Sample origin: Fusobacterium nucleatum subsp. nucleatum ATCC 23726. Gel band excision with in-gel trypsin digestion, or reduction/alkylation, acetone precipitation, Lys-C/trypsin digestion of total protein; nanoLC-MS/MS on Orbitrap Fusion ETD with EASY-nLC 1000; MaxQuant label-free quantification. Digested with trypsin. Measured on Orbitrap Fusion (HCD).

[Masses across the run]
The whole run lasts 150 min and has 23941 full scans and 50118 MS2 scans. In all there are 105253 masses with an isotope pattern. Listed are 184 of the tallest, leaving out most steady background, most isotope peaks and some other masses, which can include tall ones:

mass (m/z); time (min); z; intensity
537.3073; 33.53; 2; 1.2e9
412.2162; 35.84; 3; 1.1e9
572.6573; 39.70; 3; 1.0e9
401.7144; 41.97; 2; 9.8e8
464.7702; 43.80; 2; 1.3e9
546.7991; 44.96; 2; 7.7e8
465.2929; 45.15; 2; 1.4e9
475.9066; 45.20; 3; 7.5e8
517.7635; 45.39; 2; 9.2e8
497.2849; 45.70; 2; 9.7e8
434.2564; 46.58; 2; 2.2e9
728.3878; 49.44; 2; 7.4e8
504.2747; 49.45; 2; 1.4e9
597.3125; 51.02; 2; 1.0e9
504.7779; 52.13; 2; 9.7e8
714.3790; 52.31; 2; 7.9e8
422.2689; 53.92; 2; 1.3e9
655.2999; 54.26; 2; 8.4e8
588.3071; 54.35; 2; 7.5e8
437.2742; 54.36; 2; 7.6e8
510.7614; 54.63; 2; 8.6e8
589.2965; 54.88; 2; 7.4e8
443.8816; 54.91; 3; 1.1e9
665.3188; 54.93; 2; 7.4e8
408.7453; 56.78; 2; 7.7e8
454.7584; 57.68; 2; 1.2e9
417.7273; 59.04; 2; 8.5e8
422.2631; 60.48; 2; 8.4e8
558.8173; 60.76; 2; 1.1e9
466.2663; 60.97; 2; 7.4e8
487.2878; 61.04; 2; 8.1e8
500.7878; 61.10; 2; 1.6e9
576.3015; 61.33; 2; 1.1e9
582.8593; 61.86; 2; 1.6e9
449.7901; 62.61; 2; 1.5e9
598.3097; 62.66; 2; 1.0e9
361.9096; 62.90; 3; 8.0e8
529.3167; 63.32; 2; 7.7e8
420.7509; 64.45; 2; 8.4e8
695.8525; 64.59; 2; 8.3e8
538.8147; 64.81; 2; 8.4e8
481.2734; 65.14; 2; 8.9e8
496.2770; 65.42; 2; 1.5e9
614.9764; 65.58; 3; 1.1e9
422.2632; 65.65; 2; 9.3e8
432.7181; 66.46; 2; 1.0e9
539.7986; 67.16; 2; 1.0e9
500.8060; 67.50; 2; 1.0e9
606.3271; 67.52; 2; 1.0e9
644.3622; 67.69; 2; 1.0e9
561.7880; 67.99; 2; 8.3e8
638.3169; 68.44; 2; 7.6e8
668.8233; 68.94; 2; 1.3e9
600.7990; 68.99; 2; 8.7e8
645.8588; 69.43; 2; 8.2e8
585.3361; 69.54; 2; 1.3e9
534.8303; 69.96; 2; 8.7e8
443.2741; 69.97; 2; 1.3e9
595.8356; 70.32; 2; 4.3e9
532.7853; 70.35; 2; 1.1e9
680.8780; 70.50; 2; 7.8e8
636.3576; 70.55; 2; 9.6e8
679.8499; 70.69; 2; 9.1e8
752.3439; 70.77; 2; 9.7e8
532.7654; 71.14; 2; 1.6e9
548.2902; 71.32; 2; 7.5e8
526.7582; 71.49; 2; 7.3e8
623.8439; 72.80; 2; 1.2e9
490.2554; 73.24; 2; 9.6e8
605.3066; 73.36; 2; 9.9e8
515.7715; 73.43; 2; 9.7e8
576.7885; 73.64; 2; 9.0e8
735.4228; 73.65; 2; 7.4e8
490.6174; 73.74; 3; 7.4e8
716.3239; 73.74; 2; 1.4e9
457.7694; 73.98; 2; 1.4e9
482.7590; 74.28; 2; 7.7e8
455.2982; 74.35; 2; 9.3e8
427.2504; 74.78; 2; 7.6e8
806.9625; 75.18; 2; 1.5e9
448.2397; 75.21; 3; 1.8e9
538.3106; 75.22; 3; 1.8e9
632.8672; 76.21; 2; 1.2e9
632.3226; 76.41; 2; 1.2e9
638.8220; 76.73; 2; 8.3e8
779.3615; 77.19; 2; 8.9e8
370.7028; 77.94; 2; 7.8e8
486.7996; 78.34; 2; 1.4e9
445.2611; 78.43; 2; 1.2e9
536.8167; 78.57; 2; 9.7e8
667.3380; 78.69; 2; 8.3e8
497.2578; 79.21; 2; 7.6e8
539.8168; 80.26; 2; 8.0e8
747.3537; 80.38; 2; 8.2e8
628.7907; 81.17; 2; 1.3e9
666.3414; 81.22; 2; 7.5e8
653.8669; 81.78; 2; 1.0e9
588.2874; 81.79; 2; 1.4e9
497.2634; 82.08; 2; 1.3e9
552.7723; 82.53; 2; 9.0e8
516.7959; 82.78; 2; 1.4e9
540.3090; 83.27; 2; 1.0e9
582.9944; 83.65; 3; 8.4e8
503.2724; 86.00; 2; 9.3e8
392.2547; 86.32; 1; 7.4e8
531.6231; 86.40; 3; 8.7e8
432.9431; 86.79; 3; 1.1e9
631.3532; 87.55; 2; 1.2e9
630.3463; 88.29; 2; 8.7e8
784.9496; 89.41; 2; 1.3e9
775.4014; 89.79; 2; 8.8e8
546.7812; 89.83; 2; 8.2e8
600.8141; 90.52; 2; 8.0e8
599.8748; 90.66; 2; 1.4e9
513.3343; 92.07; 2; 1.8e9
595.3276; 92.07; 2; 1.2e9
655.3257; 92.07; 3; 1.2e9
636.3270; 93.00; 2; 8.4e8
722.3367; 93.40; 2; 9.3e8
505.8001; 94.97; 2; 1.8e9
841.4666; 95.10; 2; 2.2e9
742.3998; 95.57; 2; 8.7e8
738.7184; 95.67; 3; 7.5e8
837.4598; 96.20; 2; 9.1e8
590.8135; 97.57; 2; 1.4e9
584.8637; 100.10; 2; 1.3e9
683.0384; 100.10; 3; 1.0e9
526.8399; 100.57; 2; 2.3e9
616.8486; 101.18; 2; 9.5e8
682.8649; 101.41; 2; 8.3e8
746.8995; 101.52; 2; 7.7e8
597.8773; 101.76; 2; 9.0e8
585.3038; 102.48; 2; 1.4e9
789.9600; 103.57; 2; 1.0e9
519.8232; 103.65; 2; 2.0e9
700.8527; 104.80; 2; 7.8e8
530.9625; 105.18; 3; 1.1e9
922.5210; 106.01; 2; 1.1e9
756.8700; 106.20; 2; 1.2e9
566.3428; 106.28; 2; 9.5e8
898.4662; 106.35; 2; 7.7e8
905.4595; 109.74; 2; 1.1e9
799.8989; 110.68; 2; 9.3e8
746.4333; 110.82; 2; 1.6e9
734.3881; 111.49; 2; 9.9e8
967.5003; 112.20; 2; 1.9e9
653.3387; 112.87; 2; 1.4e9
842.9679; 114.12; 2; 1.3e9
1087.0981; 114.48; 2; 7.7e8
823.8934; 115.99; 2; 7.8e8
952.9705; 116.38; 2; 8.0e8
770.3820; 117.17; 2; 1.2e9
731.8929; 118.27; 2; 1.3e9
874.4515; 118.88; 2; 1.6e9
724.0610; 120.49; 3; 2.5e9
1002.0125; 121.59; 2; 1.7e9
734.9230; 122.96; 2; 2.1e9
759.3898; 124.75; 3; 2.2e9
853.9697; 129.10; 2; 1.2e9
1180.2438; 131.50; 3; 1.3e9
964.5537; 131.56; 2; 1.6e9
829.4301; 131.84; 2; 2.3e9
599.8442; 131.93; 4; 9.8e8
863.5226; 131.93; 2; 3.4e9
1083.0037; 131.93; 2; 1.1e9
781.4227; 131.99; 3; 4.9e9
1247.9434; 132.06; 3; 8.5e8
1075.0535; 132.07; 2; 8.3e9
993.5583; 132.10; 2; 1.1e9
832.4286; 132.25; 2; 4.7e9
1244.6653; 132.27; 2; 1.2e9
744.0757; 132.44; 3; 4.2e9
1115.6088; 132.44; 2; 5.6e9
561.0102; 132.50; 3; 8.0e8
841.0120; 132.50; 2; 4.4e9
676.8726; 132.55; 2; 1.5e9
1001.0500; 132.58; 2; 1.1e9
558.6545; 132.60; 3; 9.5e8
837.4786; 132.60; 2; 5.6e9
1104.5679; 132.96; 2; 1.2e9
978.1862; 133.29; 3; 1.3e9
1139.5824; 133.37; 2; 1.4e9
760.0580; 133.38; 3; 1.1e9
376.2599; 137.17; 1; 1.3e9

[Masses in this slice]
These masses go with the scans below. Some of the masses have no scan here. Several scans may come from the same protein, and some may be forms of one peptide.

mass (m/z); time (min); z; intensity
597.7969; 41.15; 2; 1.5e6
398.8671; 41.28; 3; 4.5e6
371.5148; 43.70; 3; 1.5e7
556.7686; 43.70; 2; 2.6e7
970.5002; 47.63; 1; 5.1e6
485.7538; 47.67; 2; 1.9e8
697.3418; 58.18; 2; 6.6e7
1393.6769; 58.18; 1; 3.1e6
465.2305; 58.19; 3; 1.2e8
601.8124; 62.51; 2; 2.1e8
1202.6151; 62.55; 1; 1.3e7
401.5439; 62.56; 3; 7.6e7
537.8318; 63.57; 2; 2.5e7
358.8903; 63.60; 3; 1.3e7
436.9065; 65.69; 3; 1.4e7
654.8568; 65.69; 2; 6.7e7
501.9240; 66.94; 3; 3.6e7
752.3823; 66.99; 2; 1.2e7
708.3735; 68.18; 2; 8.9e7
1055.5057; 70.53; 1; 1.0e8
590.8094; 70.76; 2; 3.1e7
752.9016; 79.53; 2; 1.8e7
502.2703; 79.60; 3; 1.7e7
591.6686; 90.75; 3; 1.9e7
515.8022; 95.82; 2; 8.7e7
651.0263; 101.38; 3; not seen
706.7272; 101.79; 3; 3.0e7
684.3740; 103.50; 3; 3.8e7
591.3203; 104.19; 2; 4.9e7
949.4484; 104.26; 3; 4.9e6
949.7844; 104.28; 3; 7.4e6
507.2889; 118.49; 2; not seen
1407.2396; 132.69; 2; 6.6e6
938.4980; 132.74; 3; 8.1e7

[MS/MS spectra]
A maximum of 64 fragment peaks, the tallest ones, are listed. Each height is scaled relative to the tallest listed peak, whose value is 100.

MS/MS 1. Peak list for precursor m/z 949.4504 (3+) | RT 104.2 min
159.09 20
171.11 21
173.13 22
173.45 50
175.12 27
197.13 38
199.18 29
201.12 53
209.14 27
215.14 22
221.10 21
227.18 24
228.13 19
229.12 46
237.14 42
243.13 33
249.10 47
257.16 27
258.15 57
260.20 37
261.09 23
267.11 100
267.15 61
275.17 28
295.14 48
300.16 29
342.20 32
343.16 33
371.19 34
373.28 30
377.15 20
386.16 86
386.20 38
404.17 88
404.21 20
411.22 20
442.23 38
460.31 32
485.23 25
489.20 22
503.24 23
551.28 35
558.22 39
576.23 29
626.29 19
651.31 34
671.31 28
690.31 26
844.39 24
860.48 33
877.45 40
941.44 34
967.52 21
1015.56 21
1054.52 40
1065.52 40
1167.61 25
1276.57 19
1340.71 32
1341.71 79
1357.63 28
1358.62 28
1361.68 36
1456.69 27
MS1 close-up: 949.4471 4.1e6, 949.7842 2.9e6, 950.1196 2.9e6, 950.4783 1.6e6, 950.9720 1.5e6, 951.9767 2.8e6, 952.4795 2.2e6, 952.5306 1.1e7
Proposed peptides:
  EHHVEVADHMNSVGHIINEFFEQK (90%)
From: Lysine--tRNA ligase (lysS, Q8RG52)
Annotated peaks:
b2	267.11
b3	404.17
b3-H2O	386.16
y2-NH3	258.15
b2-H2O	249.10
y8	1054.52
y3-H2O	386.20
y11	1361.68
y4	551.28
y7	941.44
int. EVA	300.16
y2	275.17
y2-H2O	257.16
y9	1167.61
b4-H2O	485.23
b4	503.24
y3	404.21

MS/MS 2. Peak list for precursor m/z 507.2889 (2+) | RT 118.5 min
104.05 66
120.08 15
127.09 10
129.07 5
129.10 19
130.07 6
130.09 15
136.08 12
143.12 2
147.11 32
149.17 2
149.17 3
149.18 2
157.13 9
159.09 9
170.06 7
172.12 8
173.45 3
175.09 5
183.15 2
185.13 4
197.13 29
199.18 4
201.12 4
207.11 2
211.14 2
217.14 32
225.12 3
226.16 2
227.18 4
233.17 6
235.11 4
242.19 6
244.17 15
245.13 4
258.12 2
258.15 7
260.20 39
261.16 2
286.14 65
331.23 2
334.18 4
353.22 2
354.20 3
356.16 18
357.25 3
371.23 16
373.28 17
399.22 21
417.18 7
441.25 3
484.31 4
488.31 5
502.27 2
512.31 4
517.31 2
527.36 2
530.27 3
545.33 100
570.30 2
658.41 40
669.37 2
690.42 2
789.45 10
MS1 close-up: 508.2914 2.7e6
Proposed peptides:
  [Gln->pyro-Glu]-QIMIGDILK (99%)
From: Lysine--tRNA ligase (lysS, Q8RG52)
Annotated peaks:
y5	545.33
immonium M	104.05
int. IGD	286.14
y6	658.41
y2	260.20
int. IM-CO	217.14
y1	147.11
a2	197.13
int. IGDI	399.22
y1-H2O	129.10
b3	356.16
y3	373.28
y1-NH3	130.09
y7	789.45
int. MIGD	417.18
y2-H2O	242.19
y4	488.31
int. IL-CO	199.18
int. IM	245.13
int. IL	227.18
b2	225.12
b2-H2O	207.11

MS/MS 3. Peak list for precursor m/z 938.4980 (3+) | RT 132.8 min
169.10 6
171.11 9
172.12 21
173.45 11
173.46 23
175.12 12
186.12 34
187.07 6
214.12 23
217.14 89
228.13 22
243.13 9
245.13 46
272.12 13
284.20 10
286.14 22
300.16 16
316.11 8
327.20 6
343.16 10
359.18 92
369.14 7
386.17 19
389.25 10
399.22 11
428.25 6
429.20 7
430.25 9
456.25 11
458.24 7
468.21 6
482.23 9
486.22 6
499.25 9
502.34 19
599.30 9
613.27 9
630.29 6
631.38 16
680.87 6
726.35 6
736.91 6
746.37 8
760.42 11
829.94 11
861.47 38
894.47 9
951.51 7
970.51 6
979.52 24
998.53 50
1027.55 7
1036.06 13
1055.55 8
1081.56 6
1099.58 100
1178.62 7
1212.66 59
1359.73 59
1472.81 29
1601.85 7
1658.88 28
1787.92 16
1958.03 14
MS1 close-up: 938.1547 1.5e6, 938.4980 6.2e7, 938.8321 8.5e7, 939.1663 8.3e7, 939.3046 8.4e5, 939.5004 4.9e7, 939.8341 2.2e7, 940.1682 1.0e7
Proposed peptides:
  MLNVGDIIGLEGELFITHTEELTLR (50%)
  MLNVGDIIGIEGELFITHTEELTLR (50%)
From: Lysine--tRNA ligase (lysS, Q8RG52)
Annotated peaks (top candidate):
y9	1099.58
b3	359.18
a2	217.14
y10	1212.66
y11	1359.73
y8	998.53
b2	245.13
y7	861.47
y3-H2O^2+	186.12
y12	1472.81
y14	1658.88
y17^2+	979.52
int. NV	214.12
int. LN	228.13
int. GDI	286.14
y4	502.34
int. NVGD	386.17
y15	1787.92
y5	631.38
int. GLE	300.16
y17	1958.03
y18^2+	1036.06
int. VGD	272.12
y1	175.12
y6	760.42
int. GDII	399.22
y14^2+	829.94
int. IIG	284.20
y3	389.25
b6-NH3	613.27
int. IG	171.11
a4	430.25
int. LE	243.13
y15^2+	894.47
int. EGE	316.11
y21^2+	1178.62
b4	458.24
int. LEGE	429.20
y17-H2O^2+	970.51
int. LNV	327.20
y9-H2O	1081.56
y12^2+	736.91
int. EG	187.07
b7-NH3	726.35
b6	630.29

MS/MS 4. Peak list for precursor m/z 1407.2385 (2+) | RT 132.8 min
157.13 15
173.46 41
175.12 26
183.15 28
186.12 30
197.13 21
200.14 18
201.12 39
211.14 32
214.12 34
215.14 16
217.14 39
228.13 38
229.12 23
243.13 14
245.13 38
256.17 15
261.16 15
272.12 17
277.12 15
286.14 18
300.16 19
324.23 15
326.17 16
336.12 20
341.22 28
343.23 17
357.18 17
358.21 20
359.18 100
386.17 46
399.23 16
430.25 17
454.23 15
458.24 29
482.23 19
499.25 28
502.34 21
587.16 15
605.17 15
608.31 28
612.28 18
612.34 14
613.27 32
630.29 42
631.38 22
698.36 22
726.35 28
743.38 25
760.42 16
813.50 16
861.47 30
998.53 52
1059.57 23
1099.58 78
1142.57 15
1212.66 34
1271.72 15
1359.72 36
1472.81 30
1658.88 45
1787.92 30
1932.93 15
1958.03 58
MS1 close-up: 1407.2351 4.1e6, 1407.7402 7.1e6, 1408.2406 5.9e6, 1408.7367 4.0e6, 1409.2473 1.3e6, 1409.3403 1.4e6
Proposed peptides:
  MLNVGDIIGLEGELFITHTEELTLR (50%)
  MLNVGDIIGIEGELFITHTEELTLR (50%)
From: Lysine--tRNA ligase (lysS, Q8RG52)
Annotated peaks (top candidate):
b3	359.18
y9	1099.58
y17	1958.03
y8	998.53
int. NVGD	386.17
y14	1658.88
b6	630.29
int. DI-CO	201.12
a2	217.14
b2	245.13
int. LN	228.13
y11	1359.72
int. NV	214.12
y10	1212.66
b6-NH3	613.27
y15	1787.92
int. NV-CO	186.12
y7	861.47
y12	1472.81
b4	458.24
b7-NH3	726.35
y1	175.12
b7	743.38
int. DI	229.12
y5	631.38
int. IT-H2O	197.13
y4	502.34
int. GLE	300.16
int. GDI	286.14
int. LN-CO	200.14
a4	430.25
int. VGD	272.12
int. GLEG	357.18
y6	760.42
int. IT	215.14
int. GDII	399.23
int. LF	261.16
int. LE	243.13

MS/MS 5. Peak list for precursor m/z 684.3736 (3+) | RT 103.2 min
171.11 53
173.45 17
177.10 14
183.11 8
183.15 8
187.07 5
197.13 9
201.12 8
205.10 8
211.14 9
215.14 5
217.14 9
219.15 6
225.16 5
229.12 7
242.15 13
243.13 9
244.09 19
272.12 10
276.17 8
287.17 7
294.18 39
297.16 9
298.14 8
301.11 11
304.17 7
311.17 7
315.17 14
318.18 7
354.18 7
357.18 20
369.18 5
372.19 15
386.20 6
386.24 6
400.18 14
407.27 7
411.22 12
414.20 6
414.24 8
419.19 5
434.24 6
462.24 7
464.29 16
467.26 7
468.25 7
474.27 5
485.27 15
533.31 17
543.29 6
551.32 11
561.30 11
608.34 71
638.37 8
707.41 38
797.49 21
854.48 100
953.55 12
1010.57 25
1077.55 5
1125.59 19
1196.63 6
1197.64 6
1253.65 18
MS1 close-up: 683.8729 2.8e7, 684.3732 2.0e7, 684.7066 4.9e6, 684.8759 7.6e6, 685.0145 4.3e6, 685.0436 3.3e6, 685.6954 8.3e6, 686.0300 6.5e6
Proposed peptides:
  GFLEVETPLMHPILGGAAAK (30%)
  GFLEVETPIMHPILGGAAAK (30%)
From: Lysine--tRNA ligase (lysS, Q8RG52), if the peptide is right
Annotated peaks (top candidate):
y7^2+	294.18
y9	797.49
a2	177.10
b2	205.10
y13^2+	638.37
y2-NH3	201.12
b3	318.18
y6	474.27

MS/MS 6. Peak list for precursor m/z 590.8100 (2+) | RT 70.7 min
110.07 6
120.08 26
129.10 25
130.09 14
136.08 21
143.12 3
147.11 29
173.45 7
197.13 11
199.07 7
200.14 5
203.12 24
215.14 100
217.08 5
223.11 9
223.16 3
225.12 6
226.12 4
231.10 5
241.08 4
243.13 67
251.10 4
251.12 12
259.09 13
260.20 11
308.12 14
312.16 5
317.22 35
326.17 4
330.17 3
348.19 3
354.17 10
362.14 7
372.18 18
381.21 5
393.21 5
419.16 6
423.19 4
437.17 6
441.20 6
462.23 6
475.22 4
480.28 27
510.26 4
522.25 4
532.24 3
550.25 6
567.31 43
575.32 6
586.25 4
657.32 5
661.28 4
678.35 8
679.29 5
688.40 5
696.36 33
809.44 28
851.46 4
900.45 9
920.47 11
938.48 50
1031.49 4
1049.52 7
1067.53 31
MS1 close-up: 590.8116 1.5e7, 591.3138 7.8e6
Proposed peptides:
  IEELESYGIK (99%)
From: Lysine--tRNA ligase (lysS, Q8RG52)
Annotated peaks:
a2	215.14
b2	243.13
y8	938.48
y5	567.31
y3	317.22
y6	696.36
y9	1067.53
y1	147.11
y7	809.44
y4	480.28
y1-H2O	129.10
immonium Y	136.08
b3	372.18
y1-NH3	130.09
int. SYG	308.12
int. EE	259.09
y8-H2O	920.47
y2	260.20
b3-H2O	354.17
int. SY-CO	223.11
y6-H2O	678.35
int. ES-H2O	199.07
y9-H2O	1049.52
int. ESYG	437.17
b2-H2O	225.12
int. ES	217.08
int. LES-H2O	312.16
int. EE-CO	231.10
int. EE-H2O	241.08
int. SY	251.10
int. LES	330.17

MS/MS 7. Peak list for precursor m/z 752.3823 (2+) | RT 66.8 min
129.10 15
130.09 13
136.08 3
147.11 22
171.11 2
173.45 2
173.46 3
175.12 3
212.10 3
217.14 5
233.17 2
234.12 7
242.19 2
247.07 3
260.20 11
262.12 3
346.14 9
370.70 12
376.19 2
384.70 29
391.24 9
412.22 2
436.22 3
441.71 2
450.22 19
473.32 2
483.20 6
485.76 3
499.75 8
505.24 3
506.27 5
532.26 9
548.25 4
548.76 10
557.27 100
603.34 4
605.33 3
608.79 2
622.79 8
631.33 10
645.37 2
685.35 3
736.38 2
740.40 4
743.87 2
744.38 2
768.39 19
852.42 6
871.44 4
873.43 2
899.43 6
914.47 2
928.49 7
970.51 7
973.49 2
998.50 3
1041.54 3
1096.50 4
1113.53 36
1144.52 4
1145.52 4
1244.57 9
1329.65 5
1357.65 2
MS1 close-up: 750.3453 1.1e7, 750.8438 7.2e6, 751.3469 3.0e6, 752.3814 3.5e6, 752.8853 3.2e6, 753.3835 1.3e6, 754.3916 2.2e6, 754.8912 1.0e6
Proposed peptides:
  NFNRVHMVDMIK (99%)
From: Lysine--tRNA ligase (lysS, Q8RG52)
Annotated peaks:
b9^2+	557.27
b9	1113.53
b6^2+	384.70
y1	147.11
b7^2+	450.22
b6	768.39
y1-H2O	129.10
y1-NH3	130.09
y2	260.20
b9-NH3^2+	548.76
b5	631.33
b10	1244.57
b4	532.26
int. MVD	346.14
y3	391.24
b10^2+	622.79
b8^2+	499.75
a2	234.12
a8	970.51
b7	899.43
int. HMVD	483.20
a11	1329.65
y4	506.27
a5	603.34
b9-NH3	1096.50
a7	871.44
a6	740.40
b8	998.50
int. DM	247.07
y5	605.33
b2	262.12
y6	736.38
y7	873.43
b6-NH3^2+	376.19
parent-NH3^2+ isotope	744.38
y2-H2O	242.19
b7-NH3^2+	441.71
b11	1357.65
parent-NH3^2+	743.87

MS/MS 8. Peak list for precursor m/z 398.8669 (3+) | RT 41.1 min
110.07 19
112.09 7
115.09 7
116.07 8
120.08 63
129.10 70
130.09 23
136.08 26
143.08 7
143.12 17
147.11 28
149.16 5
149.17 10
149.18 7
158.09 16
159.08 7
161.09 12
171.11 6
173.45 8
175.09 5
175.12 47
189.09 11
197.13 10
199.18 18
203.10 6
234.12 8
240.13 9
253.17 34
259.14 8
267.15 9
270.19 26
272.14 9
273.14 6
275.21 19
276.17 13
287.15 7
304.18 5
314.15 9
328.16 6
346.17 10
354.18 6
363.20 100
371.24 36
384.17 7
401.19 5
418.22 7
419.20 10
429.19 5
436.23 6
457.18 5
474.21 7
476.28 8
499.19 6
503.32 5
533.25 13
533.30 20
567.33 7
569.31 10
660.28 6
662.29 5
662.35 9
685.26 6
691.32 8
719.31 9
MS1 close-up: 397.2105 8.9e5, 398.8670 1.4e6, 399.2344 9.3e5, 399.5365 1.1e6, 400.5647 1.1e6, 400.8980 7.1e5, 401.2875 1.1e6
Proposed peptides:
  NFRN[Deamidated]EGISTR (75%)
  N[Deamidated]FRNEGISTR (20%)
From: Lysine--tRNA ligase (lysS, Q8RG52)
Annotated peaks (top candidate):
y3	363.20
immonium F	120.08
y1	175.12
y5	533.30
y1-NH3	158.09
y2	276.17
b4	533.25
y3-NH3	346.17
int. FRN[Deamidated]	419.20
b6	719.31
y6	662.35
y2-NH3	259.14
a6	691.32
a2	234.12
y4	476.28
b3	418.22
immonium R-NH3	112.09
b3-NH3	401.19
b5	662.29

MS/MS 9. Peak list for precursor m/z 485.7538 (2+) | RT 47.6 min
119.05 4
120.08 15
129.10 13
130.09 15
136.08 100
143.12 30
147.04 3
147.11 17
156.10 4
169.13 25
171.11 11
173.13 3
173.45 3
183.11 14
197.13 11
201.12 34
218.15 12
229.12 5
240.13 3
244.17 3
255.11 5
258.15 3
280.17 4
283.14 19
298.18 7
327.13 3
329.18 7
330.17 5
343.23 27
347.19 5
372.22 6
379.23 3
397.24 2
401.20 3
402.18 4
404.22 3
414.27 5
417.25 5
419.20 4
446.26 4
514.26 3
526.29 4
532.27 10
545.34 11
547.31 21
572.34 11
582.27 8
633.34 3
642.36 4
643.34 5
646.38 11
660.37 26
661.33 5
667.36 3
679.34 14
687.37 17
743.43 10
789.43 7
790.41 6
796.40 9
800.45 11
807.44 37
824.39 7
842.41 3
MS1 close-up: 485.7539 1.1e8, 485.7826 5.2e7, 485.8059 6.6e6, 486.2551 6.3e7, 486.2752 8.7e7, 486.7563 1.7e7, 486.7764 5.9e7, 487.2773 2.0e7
Proposed peptides:
  YFDRLEK (99%)
From: Lysine--tRNA ligase (lysS, Q8RG52)
Annotated peaks:
immonium Y	136.08
y6	807.44
y5	660.37
a2	283.14
y1	147.11
y1-NH3	130.09
immonium F	120.08
y1-H2O	129.10
y4	545.34
a6	796.40
b4	582.27
y6-H2O	789.43
b6	824.39
y6-NH3	790.41
y5-NH3	643.34
y5-H2O	642.36
int. FDR	419.20
int. DRLE	514.26
y2-H2O	258.15
y6^2+	404.22

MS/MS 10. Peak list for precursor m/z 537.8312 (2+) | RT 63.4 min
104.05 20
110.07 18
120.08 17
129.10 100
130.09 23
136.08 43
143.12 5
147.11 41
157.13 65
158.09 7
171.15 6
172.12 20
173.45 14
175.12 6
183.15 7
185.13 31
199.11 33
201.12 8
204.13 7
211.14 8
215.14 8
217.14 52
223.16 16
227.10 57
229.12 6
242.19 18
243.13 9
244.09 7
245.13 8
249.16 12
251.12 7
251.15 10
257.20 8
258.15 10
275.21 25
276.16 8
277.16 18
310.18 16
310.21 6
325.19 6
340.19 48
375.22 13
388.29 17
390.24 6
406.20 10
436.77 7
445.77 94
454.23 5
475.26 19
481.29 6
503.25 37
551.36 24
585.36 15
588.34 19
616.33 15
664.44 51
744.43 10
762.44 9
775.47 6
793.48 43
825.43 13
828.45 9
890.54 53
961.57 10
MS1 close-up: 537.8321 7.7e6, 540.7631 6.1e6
Proposed peptides:
  IAPELYLKK (99%)
From: Lysine--tRNA ligase (lysS, Q8RG52)
Annotated peaks:
y1-H2O	129.10
y7^2+	445.77
a2	157.13
int. PE	227.10
y7	890.54
y5	664.44
int. PEL	340.19
y6	793.48
immonium Y	136.08
y1	147.11
int. PELY	503.25
int. PE-CO	199.11
b2	185.13
y2	275.21
y4	551.36
y1-NH3	130.09
int. LK	242.19
int. LY	277.16
y3	388.29
int. PELYL	616.33
int. LY-CO	249.16
int. ELY	406.20
y8	961.57
int. PELYLK	744.43
int. EL	243.13
int. EL-CO	215.14
y2-H2O	257.20
y7-H2O^2+	436.77
y8^2+	481.29
y6-H2O	775.47
int. LYL	390.24

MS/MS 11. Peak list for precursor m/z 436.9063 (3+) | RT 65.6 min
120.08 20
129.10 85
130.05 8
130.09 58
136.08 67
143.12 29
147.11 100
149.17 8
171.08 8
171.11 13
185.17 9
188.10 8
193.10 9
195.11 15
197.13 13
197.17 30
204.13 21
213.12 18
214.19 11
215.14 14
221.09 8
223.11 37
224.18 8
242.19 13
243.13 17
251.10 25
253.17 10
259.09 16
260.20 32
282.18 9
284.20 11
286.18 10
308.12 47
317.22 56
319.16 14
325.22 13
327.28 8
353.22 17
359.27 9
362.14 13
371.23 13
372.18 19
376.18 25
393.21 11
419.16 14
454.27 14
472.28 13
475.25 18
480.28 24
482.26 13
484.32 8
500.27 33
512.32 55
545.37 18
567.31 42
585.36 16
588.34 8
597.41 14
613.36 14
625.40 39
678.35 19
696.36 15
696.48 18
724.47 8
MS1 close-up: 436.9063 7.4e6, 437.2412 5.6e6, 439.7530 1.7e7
Compared with scan 6, this peptide measures about 128.09 Da heavier. Shared peaks include that scan's y1, y2, y3, y4, y5 and y6. Shifted by that mass: that scan's b2 to 371.23 (b3 here), b3 to 500.27 (b4 here).
Proposed peptides:
  KIEELESYGIK (99%)
From: Lysine--tRNA ligase (lysS, Q8RG52)
Annotated peaks:
y1	147.11
y1-H2O	129.10
immonium Y	136.08
y1-NH3	130.09
y3	317.22
int. SYG	308.12
y5	567.31
b4	500.27
y2	260.20
y4	480.28
y6-H2O	678.35
int. IEE	372.18
b3-H2O	353.22
a5	585.36
y6	696.36
b5	613.36
b2	242.19
b4-H2O	482.26
b3	371.23
a4	472.28
a2	214.19
b2-H2O	224.18

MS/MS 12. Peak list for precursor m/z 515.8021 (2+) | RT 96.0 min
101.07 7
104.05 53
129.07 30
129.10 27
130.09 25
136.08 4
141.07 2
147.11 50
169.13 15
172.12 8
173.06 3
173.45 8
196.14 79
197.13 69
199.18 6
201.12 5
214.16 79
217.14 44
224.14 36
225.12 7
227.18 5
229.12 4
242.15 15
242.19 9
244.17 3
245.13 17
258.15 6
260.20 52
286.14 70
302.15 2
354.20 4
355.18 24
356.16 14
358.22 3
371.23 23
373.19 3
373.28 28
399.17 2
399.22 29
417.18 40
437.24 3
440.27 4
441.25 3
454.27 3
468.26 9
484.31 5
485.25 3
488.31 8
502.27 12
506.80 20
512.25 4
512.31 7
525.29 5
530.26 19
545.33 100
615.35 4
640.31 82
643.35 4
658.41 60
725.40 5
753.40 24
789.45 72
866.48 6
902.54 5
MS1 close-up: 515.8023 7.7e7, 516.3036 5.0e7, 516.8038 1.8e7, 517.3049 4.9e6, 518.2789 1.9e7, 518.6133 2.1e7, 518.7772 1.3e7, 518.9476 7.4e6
Compared with scan 2, this peptide measures about 17.03 Da heavier. The peaks in common include that scan's y1, y2, y3, y4, y5, y6 and y7. Shifted by that mass: scan 2's b2 to 242.15, b3 to 373.19.
Proposed peptides:
  QIMIGDILK (99%)
From: Lysine--tRNA ligase (lysS, Q8RG52)
Annotated peaks:
y5	545.33
b6-H2O	640.31
a2	214.16
y7	789.45
int. IGD	286.14
y6	658.41
immonium M	104.05
y2	260.20
y1	147.11
int. IM-CO	217.14
int. MIGD	417.18
b2-H2O	224.14
int. IGDI	399.22
y3	373.28
y1-H2O	129.10
y1-NH3	130.09
b7-H2O	753.40
b3-H2O	355.18
parent-H2O^2+	506.80
int. IM	245.13
b2	242.15
b3-NH3	356.16
y2-H2O	242.19
b4-H2O	468.26
y4	488.31
a1	101.07
b2-NH3	225.12
int. IL-CO	199.18
b8-H2O	866.48
b5-H2O	525.29
int. IL	227.18
y8	902.54
int. DI-CO	201.12
int. DI	229.12
b3	373.19
int. IMI	358.22
int. GD	173.06
int. MIG	302.15

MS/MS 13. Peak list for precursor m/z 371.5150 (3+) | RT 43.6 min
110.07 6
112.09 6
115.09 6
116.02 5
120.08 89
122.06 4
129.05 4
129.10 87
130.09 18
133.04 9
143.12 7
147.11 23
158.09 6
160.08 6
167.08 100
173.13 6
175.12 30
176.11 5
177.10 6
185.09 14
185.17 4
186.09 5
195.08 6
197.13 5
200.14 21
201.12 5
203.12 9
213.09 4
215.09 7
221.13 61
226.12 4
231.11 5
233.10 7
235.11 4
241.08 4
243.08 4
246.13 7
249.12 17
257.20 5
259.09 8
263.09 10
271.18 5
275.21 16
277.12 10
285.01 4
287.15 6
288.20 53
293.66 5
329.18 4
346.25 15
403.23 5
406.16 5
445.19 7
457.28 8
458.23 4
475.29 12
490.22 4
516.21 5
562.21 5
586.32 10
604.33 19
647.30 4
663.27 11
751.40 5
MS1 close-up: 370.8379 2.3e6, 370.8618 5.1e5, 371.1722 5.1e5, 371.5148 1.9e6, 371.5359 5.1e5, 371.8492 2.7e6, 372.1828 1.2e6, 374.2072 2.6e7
Proposed peptides:
  EMTFEEAKK (99%)
From: Lysine--tRNA ligase (lysS, Q8RG52)
Annotated peaks:
immonium F	120.08
y1-H2O	129.10
y1	147.11
y5	604.33
y1-NH3	130.09
y2	275.21
y3	346.25
y4	475.29
y5-H2O	586.32
y4-H2O	457.28
a2	233.10
y6	751.40
y5-H2O^2+	293.66
int. FEE	406.16
y2-H2O	257.20
int. EAK	329.18
int. EEAK	458.23
b2-H2O	243.08

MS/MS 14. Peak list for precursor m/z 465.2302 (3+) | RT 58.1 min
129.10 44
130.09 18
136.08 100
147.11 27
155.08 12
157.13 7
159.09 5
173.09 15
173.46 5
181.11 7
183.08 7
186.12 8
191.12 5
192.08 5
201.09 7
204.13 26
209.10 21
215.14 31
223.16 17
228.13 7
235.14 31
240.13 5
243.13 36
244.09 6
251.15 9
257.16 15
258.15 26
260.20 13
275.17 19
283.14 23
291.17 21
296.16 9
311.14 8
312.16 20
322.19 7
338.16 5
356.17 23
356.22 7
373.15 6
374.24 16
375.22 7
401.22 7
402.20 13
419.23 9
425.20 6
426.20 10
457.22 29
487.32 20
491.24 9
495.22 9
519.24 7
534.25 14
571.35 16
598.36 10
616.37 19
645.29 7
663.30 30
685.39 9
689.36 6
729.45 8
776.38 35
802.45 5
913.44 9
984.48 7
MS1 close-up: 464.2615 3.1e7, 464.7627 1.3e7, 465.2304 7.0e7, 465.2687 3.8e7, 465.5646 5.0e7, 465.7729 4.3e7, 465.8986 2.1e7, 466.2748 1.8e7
Proposed peptides:
  VYFAHIEDQSGK (99%)
From: Lysine--tRNA ligase (lysS, Q8RG52)
Annotated peaks:
immonium Y	136.08
y1-H2O	129.10
y7	776.38
a2	235.14
y6	663.30
y8^2+	457.22
y1	147.11
y2	204.13
int. FAH	356.17
y3	291.17
y1-NH3	130.09
y5	534.25
y4-NH3	402.20
y4	419.23
int. HIED	495.22
y8	913.44
y2-H2O	186.12
int. YFAH	519.24
int. AHI	322.19
y9	984.48
y4-H2O	401.22
y6-H2O	645.29
Probable co-eluting peptide: EALELVQK, 2+, precursor 465.27. Ions: b2 201.09, y2 275.17, y3 374.24, y4 487.32, y5 616.37, y6 729.45

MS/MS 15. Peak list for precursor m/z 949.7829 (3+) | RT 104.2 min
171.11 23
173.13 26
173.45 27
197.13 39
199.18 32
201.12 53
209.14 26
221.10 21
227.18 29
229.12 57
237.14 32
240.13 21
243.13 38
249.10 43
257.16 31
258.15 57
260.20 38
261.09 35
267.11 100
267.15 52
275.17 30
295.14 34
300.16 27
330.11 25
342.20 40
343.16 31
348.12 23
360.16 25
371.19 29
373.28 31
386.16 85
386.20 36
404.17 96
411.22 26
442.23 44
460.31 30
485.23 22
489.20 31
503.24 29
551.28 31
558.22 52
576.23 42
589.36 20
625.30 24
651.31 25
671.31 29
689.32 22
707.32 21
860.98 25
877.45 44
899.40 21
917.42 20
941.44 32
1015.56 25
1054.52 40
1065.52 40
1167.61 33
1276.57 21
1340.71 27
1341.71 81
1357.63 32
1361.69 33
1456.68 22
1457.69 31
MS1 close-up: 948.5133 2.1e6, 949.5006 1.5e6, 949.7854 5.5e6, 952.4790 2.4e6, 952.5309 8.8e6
Proposed peptides:
  EHHVEVADHMNSVGHIINEFFEQK at M+1 (45%)
  EHHVEVADHMDSVGHIINEFFEQK (45%)
From: Lysine--tRNA ligase (lysS, Q8RG52), if the peptide is right
Annotated peaks (top candidate):
b2	267.11
b3	404.17
b3-H2O	386.16
y2-NH3	258.15
b2-H2O	249.10
y8	1054.52
y3-H2O	386.20
y9	1167.61
y11	1361.69
y7	941.44
y2-H2O	257.16
y4	551.28
y2	275.17
b4	503.24
int. EVA	300.16
b4-H2O	485.23
b8-H2O	899.40
b8	917.42

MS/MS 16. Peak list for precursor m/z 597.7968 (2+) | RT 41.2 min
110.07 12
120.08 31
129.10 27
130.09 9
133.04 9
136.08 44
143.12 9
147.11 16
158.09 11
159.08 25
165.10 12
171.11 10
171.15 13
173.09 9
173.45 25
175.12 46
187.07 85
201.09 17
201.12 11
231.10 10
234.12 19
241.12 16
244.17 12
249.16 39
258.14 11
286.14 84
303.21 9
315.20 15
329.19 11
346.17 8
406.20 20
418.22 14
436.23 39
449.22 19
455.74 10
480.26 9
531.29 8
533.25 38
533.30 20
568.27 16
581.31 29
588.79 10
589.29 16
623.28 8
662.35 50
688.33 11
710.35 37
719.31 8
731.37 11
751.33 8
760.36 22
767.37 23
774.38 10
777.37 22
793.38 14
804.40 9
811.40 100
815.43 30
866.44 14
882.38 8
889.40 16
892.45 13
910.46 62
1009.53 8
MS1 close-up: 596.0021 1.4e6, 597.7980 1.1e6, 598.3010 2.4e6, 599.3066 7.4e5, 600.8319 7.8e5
Proposed peptides:
  NFRN[Deamidated]EGISTR (99%)
From: Lysine--tRNA ligase (lysS, Q8RG52)
Annotated peaks:
y6	662.35
y1	175.12
b4	533.25
immonium F	120.08
y7	777.37
y5	533.30
a2	234.12
parent-NH3^2+	589.29
b3	418.22
y1-NH3	158.09
int. GIS	258.14
parent-H2O^2+	588.79
y3-NH3	346.17
b6	719.31

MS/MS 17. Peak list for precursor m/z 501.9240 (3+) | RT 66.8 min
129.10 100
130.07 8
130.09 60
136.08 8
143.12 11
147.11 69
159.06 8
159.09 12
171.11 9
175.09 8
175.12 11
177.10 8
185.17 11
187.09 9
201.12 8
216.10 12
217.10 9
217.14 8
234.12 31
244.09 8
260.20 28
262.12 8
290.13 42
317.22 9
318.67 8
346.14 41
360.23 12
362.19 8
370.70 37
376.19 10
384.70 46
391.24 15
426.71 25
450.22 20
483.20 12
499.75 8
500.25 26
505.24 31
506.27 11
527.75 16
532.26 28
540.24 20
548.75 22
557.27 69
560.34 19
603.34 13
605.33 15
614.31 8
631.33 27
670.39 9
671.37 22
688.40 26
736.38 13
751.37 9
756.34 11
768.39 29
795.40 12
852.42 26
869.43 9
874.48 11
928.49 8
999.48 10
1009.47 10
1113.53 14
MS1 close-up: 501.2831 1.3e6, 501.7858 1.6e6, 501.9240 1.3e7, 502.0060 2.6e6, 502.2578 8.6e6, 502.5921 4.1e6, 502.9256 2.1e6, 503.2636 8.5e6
Same neutral mass as scan 7, in a different charge state and at about the same time. The peaks in common include scan 7's b9, b9^2+, y1, y2, y3, y4, y5 and y6.
Proposed peptides:
  NFNRVHMVDMIK (99%)
From: Lysine--tRNA ligase (lysS, Q8RG52)
Annotated peaks:
y1-H2O	129.10
y1	147.11
b9^2+	557.27
y1-NH3	130.09
b6^2+	384.70
int. MVD	346.14
a2	234.12
b6	768.39
y2	260.20
b4	532.26
b5	631.33
b9-NH3^2+	548.75
b7^2+	450.22
y3	391.24
y5	605.33
b9	1113.53
a5	603.34
y6	736.38
int. HMVD	483.20
y4	506.27
b6-NH3^2+	376.19
b6-NH3	751.37
b8^2+	499.75
b5-NH3	614.31
b2	262.12

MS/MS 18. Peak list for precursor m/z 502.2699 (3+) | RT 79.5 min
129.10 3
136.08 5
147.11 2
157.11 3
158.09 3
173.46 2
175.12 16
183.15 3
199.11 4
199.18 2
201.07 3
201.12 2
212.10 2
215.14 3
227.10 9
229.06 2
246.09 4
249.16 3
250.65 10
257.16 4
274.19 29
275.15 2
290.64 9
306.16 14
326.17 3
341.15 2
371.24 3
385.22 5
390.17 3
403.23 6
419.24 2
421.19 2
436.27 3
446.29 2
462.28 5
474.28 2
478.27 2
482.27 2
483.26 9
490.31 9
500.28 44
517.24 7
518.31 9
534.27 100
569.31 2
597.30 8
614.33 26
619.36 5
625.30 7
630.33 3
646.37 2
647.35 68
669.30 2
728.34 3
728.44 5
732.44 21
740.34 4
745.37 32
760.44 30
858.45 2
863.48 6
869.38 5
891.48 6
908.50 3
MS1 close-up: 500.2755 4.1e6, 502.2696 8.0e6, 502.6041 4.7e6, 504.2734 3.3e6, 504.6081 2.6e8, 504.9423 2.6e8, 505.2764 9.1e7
Proposed peptides:
  RYVDLIMNPEVR (99%)
From: Lysine--tRNA ligase (lysS, Q8RG52)
Annotated peaks:
b4	534.27
b5	647.35
y4	500.28
y6	745.37
b6	760.44
y2	274.19
y5	614.33
a6	732.44
y1	175.12
y4^2+	250.65
y4-NH3	483.26
int. PE	227.10
y5-NH3	597.30
b4-NH3	517.24
b7	891.48
y3	403.23
a7	863.48
immonium Y	136.08
a5	619.36
y3-H2O	385.22
int. MN	246.09
y2-NH3	257.16
int. PE-CO	199.11
int. PEV	326.17
y1-NH3	158.09
y6-NH3	728.34
y1-H2O	157.11
b5-NH3	630.33
b3	419.24
y7	858.45
int. NP	212.10
y4-H2O	482.27
int. NPE	341.15

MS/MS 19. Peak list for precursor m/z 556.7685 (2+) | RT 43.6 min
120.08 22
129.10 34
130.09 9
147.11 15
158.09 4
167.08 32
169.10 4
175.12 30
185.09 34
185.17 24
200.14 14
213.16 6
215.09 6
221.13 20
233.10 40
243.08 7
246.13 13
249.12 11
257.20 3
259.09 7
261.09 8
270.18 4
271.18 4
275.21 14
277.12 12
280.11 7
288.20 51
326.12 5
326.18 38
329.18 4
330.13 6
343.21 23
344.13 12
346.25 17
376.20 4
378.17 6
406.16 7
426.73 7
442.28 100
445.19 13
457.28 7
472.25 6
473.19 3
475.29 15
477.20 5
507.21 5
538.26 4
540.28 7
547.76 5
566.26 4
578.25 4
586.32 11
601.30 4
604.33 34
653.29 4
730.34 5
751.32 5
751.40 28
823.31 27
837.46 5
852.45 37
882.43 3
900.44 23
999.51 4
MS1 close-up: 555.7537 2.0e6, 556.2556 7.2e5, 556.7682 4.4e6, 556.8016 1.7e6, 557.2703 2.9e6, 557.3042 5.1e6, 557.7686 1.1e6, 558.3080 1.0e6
Same neutral mass as scan 13, at another charge and at about the same time. The peaks in common include scan 13's y1, y2, y3, y4, y5 and y6.
Proposed peptides:
  EMTFEEAKK (99%)
From: Lysine--tRNA ligase (lysS, Q8RG52)
Annotated peaks:
a2	233.10
y7	852.45
y5	604.33
y1-H2O	129.10
y6	751.40
immonium F	120.08
y3	346.25
y4	475.29
y1	147.11
y2	275.21
b3-H2O	344.13
y5-H2O	586.32
y1-NH3	130.09
b2	261.09
y4-H2O	457.28
int. FEE	406.16
y7^2+	426.73
b2-H2O	243.08
int. TFE	378.17
int. EEA	330.13
int. TFEE	507.21
parent-H2O^2+	547.76
int. FEEA	477.20
y6^2+	376.20
int. EAK	329.18
y2-H2O	257.20
Probable co-eluting peptide: LVGLEEHSTK, 2+, precursor 556.80. Ions: b2 213.16, b3 270.18, y4 472.25, y5 601.30, y6 730.34, y8 900.44, y9 999.51

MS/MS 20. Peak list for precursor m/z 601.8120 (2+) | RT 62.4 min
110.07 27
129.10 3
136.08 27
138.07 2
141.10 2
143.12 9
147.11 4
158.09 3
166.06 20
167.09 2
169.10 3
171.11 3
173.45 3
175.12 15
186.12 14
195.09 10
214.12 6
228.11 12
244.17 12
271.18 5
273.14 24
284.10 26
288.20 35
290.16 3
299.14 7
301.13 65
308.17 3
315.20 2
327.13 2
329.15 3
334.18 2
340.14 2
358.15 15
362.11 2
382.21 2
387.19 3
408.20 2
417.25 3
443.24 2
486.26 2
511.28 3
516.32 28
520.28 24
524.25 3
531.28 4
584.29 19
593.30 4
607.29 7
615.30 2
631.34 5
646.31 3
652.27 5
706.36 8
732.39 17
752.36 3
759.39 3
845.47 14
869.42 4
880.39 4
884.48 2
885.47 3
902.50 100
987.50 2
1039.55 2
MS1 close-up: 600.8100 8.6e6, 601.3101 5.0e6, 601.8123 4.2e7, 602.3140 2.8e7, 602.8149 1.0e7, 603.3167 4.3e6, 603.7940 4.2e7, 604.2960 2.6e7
Proposed peptides:
  YHGLTDVEIR (99%)
From: Lysine--tRNA ligase (lysS, Q8RG52)
Annotated peaks:
y8	902.50
b2	301.13
y2	288.20
y4	516.32
immonium H	110.07
immonium Y	136.08
y9^2+	520.28
a2	273.14
y6	732.39
b3	358.15
y1	175.12
y7	845.47
int. HG	195.09
y5	631.34
y2-NH3	271.18
parent-NH3^2+	593.30
y9-H2O^2+	511.28
y1-NH3	158.09
y8-NH3	885.47
y3	417.25
int. HGL	308.17
int. GLTD	387.19
y8-H2O	884.48
y9	1039.55
y8-NH3^2+	443.24
b3-H2O	340.14
int. HG-CO	167.09
Probable co-eluting peptide: GIYYVSNC[Carbamidomethyl]VK, 2+, precursor 601.80. Ions: y1 147.11, b2 171.11, b3 334.18, y5 607.29, y6 706.36, y7 869.42

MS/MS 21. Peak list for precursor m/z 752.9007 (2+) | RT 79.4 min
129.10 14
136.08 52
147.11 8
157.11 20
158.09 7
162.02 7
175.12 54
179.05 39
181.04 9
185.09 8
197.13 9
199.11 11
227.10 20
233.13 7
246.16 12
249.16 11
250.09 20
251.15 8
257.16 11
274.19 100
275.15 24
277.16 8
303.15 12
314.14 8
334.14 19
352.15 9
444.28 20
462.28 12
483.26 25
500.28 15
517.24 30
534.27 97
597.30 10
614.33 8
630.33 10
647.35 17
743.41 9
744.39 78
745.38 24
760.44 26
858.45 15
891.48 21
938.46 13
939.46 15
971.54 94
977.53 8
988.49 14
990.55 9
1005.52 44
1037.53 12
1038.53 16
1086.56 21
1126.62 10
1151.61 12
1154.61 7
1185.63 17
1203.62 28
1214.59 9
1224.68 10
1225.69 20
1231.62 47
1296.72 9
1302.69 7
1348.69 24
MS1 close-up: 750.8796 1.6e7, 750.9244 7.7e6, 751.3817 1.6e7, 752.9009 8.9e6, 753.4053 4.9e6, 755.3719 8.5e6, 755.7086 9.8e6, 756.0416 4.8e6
The same neutral mass as scan 18, at another charge and at about the same time. Recurring here: that scan's b5, b6, b7, y1, y2, y4, y5 and y7.
Proposed peptides:
  RYVDLIMNPEVR (99%)
From: Lysine--tRNA ligase (lysS, Q8RG52)
Annotated peaks:
y2	274.19
b4	534.27
y8	971.54
parent-NH3^2+	744.39
y1	175.12
immonium Y	136.08
b10	1231.62
b8	1005.52
b4-NH3	517.24
a10	1203.62
b6	760.44
y4-NH3	483.26
y11	1348.69
b7	891.48
y9	1086.56
int. PE	227.10
y1-H2O	157.11
y10	1185.63
b5	647.35
y7	858.45
y4	500.28
b8-NH3	988.49
b2-NH3	303.15
y2-NH3	257.16
int. PE-CO	199.11
y5-NH3	597.30
b5-NH3	630.33
b6-NH3	743.41
b10-NH3	1214.59
y5	614.33
a8	977.53
y1-NH3	158.09

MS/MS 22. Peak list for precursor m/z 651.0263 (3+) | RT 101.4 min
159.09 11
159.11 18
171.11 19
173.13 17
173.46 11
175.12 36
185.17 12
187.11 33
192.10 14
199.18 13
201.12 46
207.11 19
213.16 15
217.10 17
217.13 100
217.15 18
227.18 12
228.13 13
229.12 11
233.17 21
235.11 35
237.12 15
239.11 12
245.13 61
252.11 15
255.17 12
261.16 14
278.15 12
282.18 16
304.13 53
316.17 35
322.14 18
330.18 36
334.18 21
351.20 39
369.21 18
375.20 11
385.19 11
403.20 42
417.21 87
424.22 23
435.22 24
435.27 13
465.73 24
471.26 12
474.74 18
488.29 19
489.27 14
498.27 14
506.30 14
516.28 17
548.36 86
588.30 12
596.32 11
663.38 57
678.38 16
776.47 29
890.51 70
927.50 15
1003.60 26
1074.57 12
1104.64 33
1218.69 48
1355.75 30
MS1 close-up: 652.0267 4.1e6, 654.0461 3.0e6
Proposed peptides:
  PFITHHNTLNIDLFLR (99%)
From: Lysine--tRNA ligase (lysS, Q8RG52)
Annotated peaks:
a2	217.13
y4	548.36
y7	890.51
b2	245.13
y5	663.38
y10	1218.69
int. ID-CO	201.12
y1	175.12
y9	1104.64
y11	1355.75
y6	776.47
y8	1003.60
b8-H2O^2+	465.73
b7^2+	424.22
int. FI-CO	233.17
b8^2+	474.74
y11^2+	678.38
y15^2+	927.50
int. HN	252.11
int. IDLF	489.27
int. FI	261.16
int. LN	228.13
y3	435.27
b10^2+	588.30
int. TH	239.11
int. ID	229.12
b5	596.32

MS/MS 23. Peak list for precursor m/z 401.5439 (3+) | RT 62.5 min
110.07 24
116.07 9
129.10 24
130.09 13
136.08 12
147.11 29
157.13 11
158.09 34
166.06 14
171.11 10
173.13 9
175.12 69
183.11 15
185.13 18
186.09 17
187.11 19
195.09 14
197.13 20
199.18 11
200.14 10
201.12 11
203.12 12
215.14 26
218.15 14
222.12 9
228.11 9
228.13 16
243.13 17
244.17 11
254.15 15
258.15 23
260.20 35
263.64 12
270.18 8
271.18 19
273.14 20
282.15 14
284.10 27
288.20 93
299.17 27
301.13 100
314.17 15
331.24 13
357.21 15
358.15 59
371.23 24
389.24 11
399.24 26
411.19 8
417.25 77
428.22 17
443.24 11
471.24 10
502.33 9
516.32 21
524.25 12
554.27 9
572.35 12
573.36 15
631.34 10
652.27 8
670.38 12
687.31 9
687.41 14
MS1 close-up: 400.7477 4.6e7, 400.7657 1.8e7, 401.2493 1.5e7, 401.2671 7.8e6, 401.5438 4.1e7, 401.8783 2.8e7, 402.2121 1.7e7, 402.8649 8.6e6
Same neutral mass as scan 20, in a different charge state and at about the same time. Shared peaks include that scan's b2, b3, y1, y2, y3, y4 and y5.
Proposed peptides:
  YHGLTDVEIR (99%)
From: Lysine--tRNA ligase (lysS, Q8RG52)
Annotated peaks:
b2	301.13
y2	288.20
y3	417.25
y1	175.12
b3	358.15
y1-NH3	158.09
int. LT	215.14
y3-H2O	399.24
immonium H	110.07
y4	516.32
int. LT-H2O	197.13
a2	273.14
y2-NH3	271.18
int. EI	243.13
int. HG	195.09
immonium Y	136.08
y8-NH3^2+	443.24
y5	631.34
int. GL	171.11
b4	471.24
b6	687.31
b5-H2O	554.27

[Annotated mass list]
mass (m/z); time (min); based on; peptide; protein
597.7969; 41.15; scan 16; NFRN[Deamidated]EGISTR; lysS
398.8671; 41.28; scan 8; NFRN[Deamidated]EGISTR (site uncertain); lysS
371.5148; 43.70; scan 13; EMTFEEAKK; lysS
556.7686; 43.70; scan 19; EMTFEEAKK; lysS
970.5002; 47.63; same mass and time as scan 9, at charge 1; YFDRLEK; lysS
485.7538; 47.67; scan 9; YFDRLEK; lysS
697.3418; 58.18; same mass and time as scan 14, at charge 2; VYFAHIEDQSGK; lysS
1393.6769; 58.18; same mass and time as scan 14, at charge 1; VYFAHIEDQSGK; lysS
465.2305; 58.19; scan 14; VYFAHIEDQSGK; lysS
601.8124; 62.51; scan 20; YHGLTDVEIR; lysS
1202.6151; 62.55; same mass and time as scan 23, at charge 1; YHGLTDVEIR; lysS
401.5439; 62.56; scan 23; YHGLTDVEIR; lysS
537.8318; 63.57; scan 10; IAPELYLKK; lysS
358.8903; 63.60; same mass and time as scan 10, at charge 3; IAPELYLKK; lysS
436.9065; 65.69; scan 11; KIEELESYGIK; lysS
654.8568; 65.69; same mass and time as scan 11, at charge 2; KIEELESYGIK; lysS
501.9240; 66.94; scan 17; NFNRVHMVDMIK; lysS
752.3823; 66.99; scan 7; NFNRVHMVDMIK; lysS
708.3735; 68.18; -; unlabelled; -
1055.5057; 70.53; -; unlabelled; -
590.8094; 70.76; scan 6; IEELESYGIK; lysS
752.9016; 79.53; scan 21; RYVDLIMNPEVR; lysS
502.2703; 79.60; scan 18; RYVDLIMNPEVR; lysS
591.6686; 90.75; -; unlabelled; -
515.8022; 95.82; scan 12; QIMIGDILK; lysS
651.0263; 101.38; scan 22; PFITHHNTLNIDLFLR; lysS
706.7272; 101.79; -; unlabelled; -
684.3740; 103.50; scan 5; GFLEVETPLMHPILGGAAAK (only a guess); lysS, if the peptide is right
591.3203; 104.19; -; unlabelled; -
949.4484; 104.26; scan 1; EHHVEVADHMNSVGHIINEFFEQK; lysS
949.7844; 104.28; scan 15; EHHVEVADHMNSVGHIINEFFEQK at M+1 (only a guess); lysS, if the peptide is right
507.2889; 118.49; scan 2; [Gln->pyro-Glu]-QIMIGDILK; lysS
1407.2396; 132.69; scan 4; MLNVGDIIGLEGELFITHTEELTLR (I or L uncertain); lysS
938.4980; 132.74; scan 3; MLNVGDIIGLEGELFITHTEELTLR (I or L uncertain); lysS

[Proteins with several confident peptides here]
- Scans 1, 2, 3, 4, 6, 7, 8, 9, 10, 11, 12, 13, 14, 16, 17, 18, 19, 20, 21, 22 and 23: 14 peptides of Lysine--tRNA ligase (lysS, Q8RG52). These scans cover residues 4-10, 20-30, 39-47, 71-82, 103-127, 145-154, 158-169, 210-234, 249-258, 310-321, 331-339 and 343-366 of its 493 residues. Scans 5 and 15 may belong here too.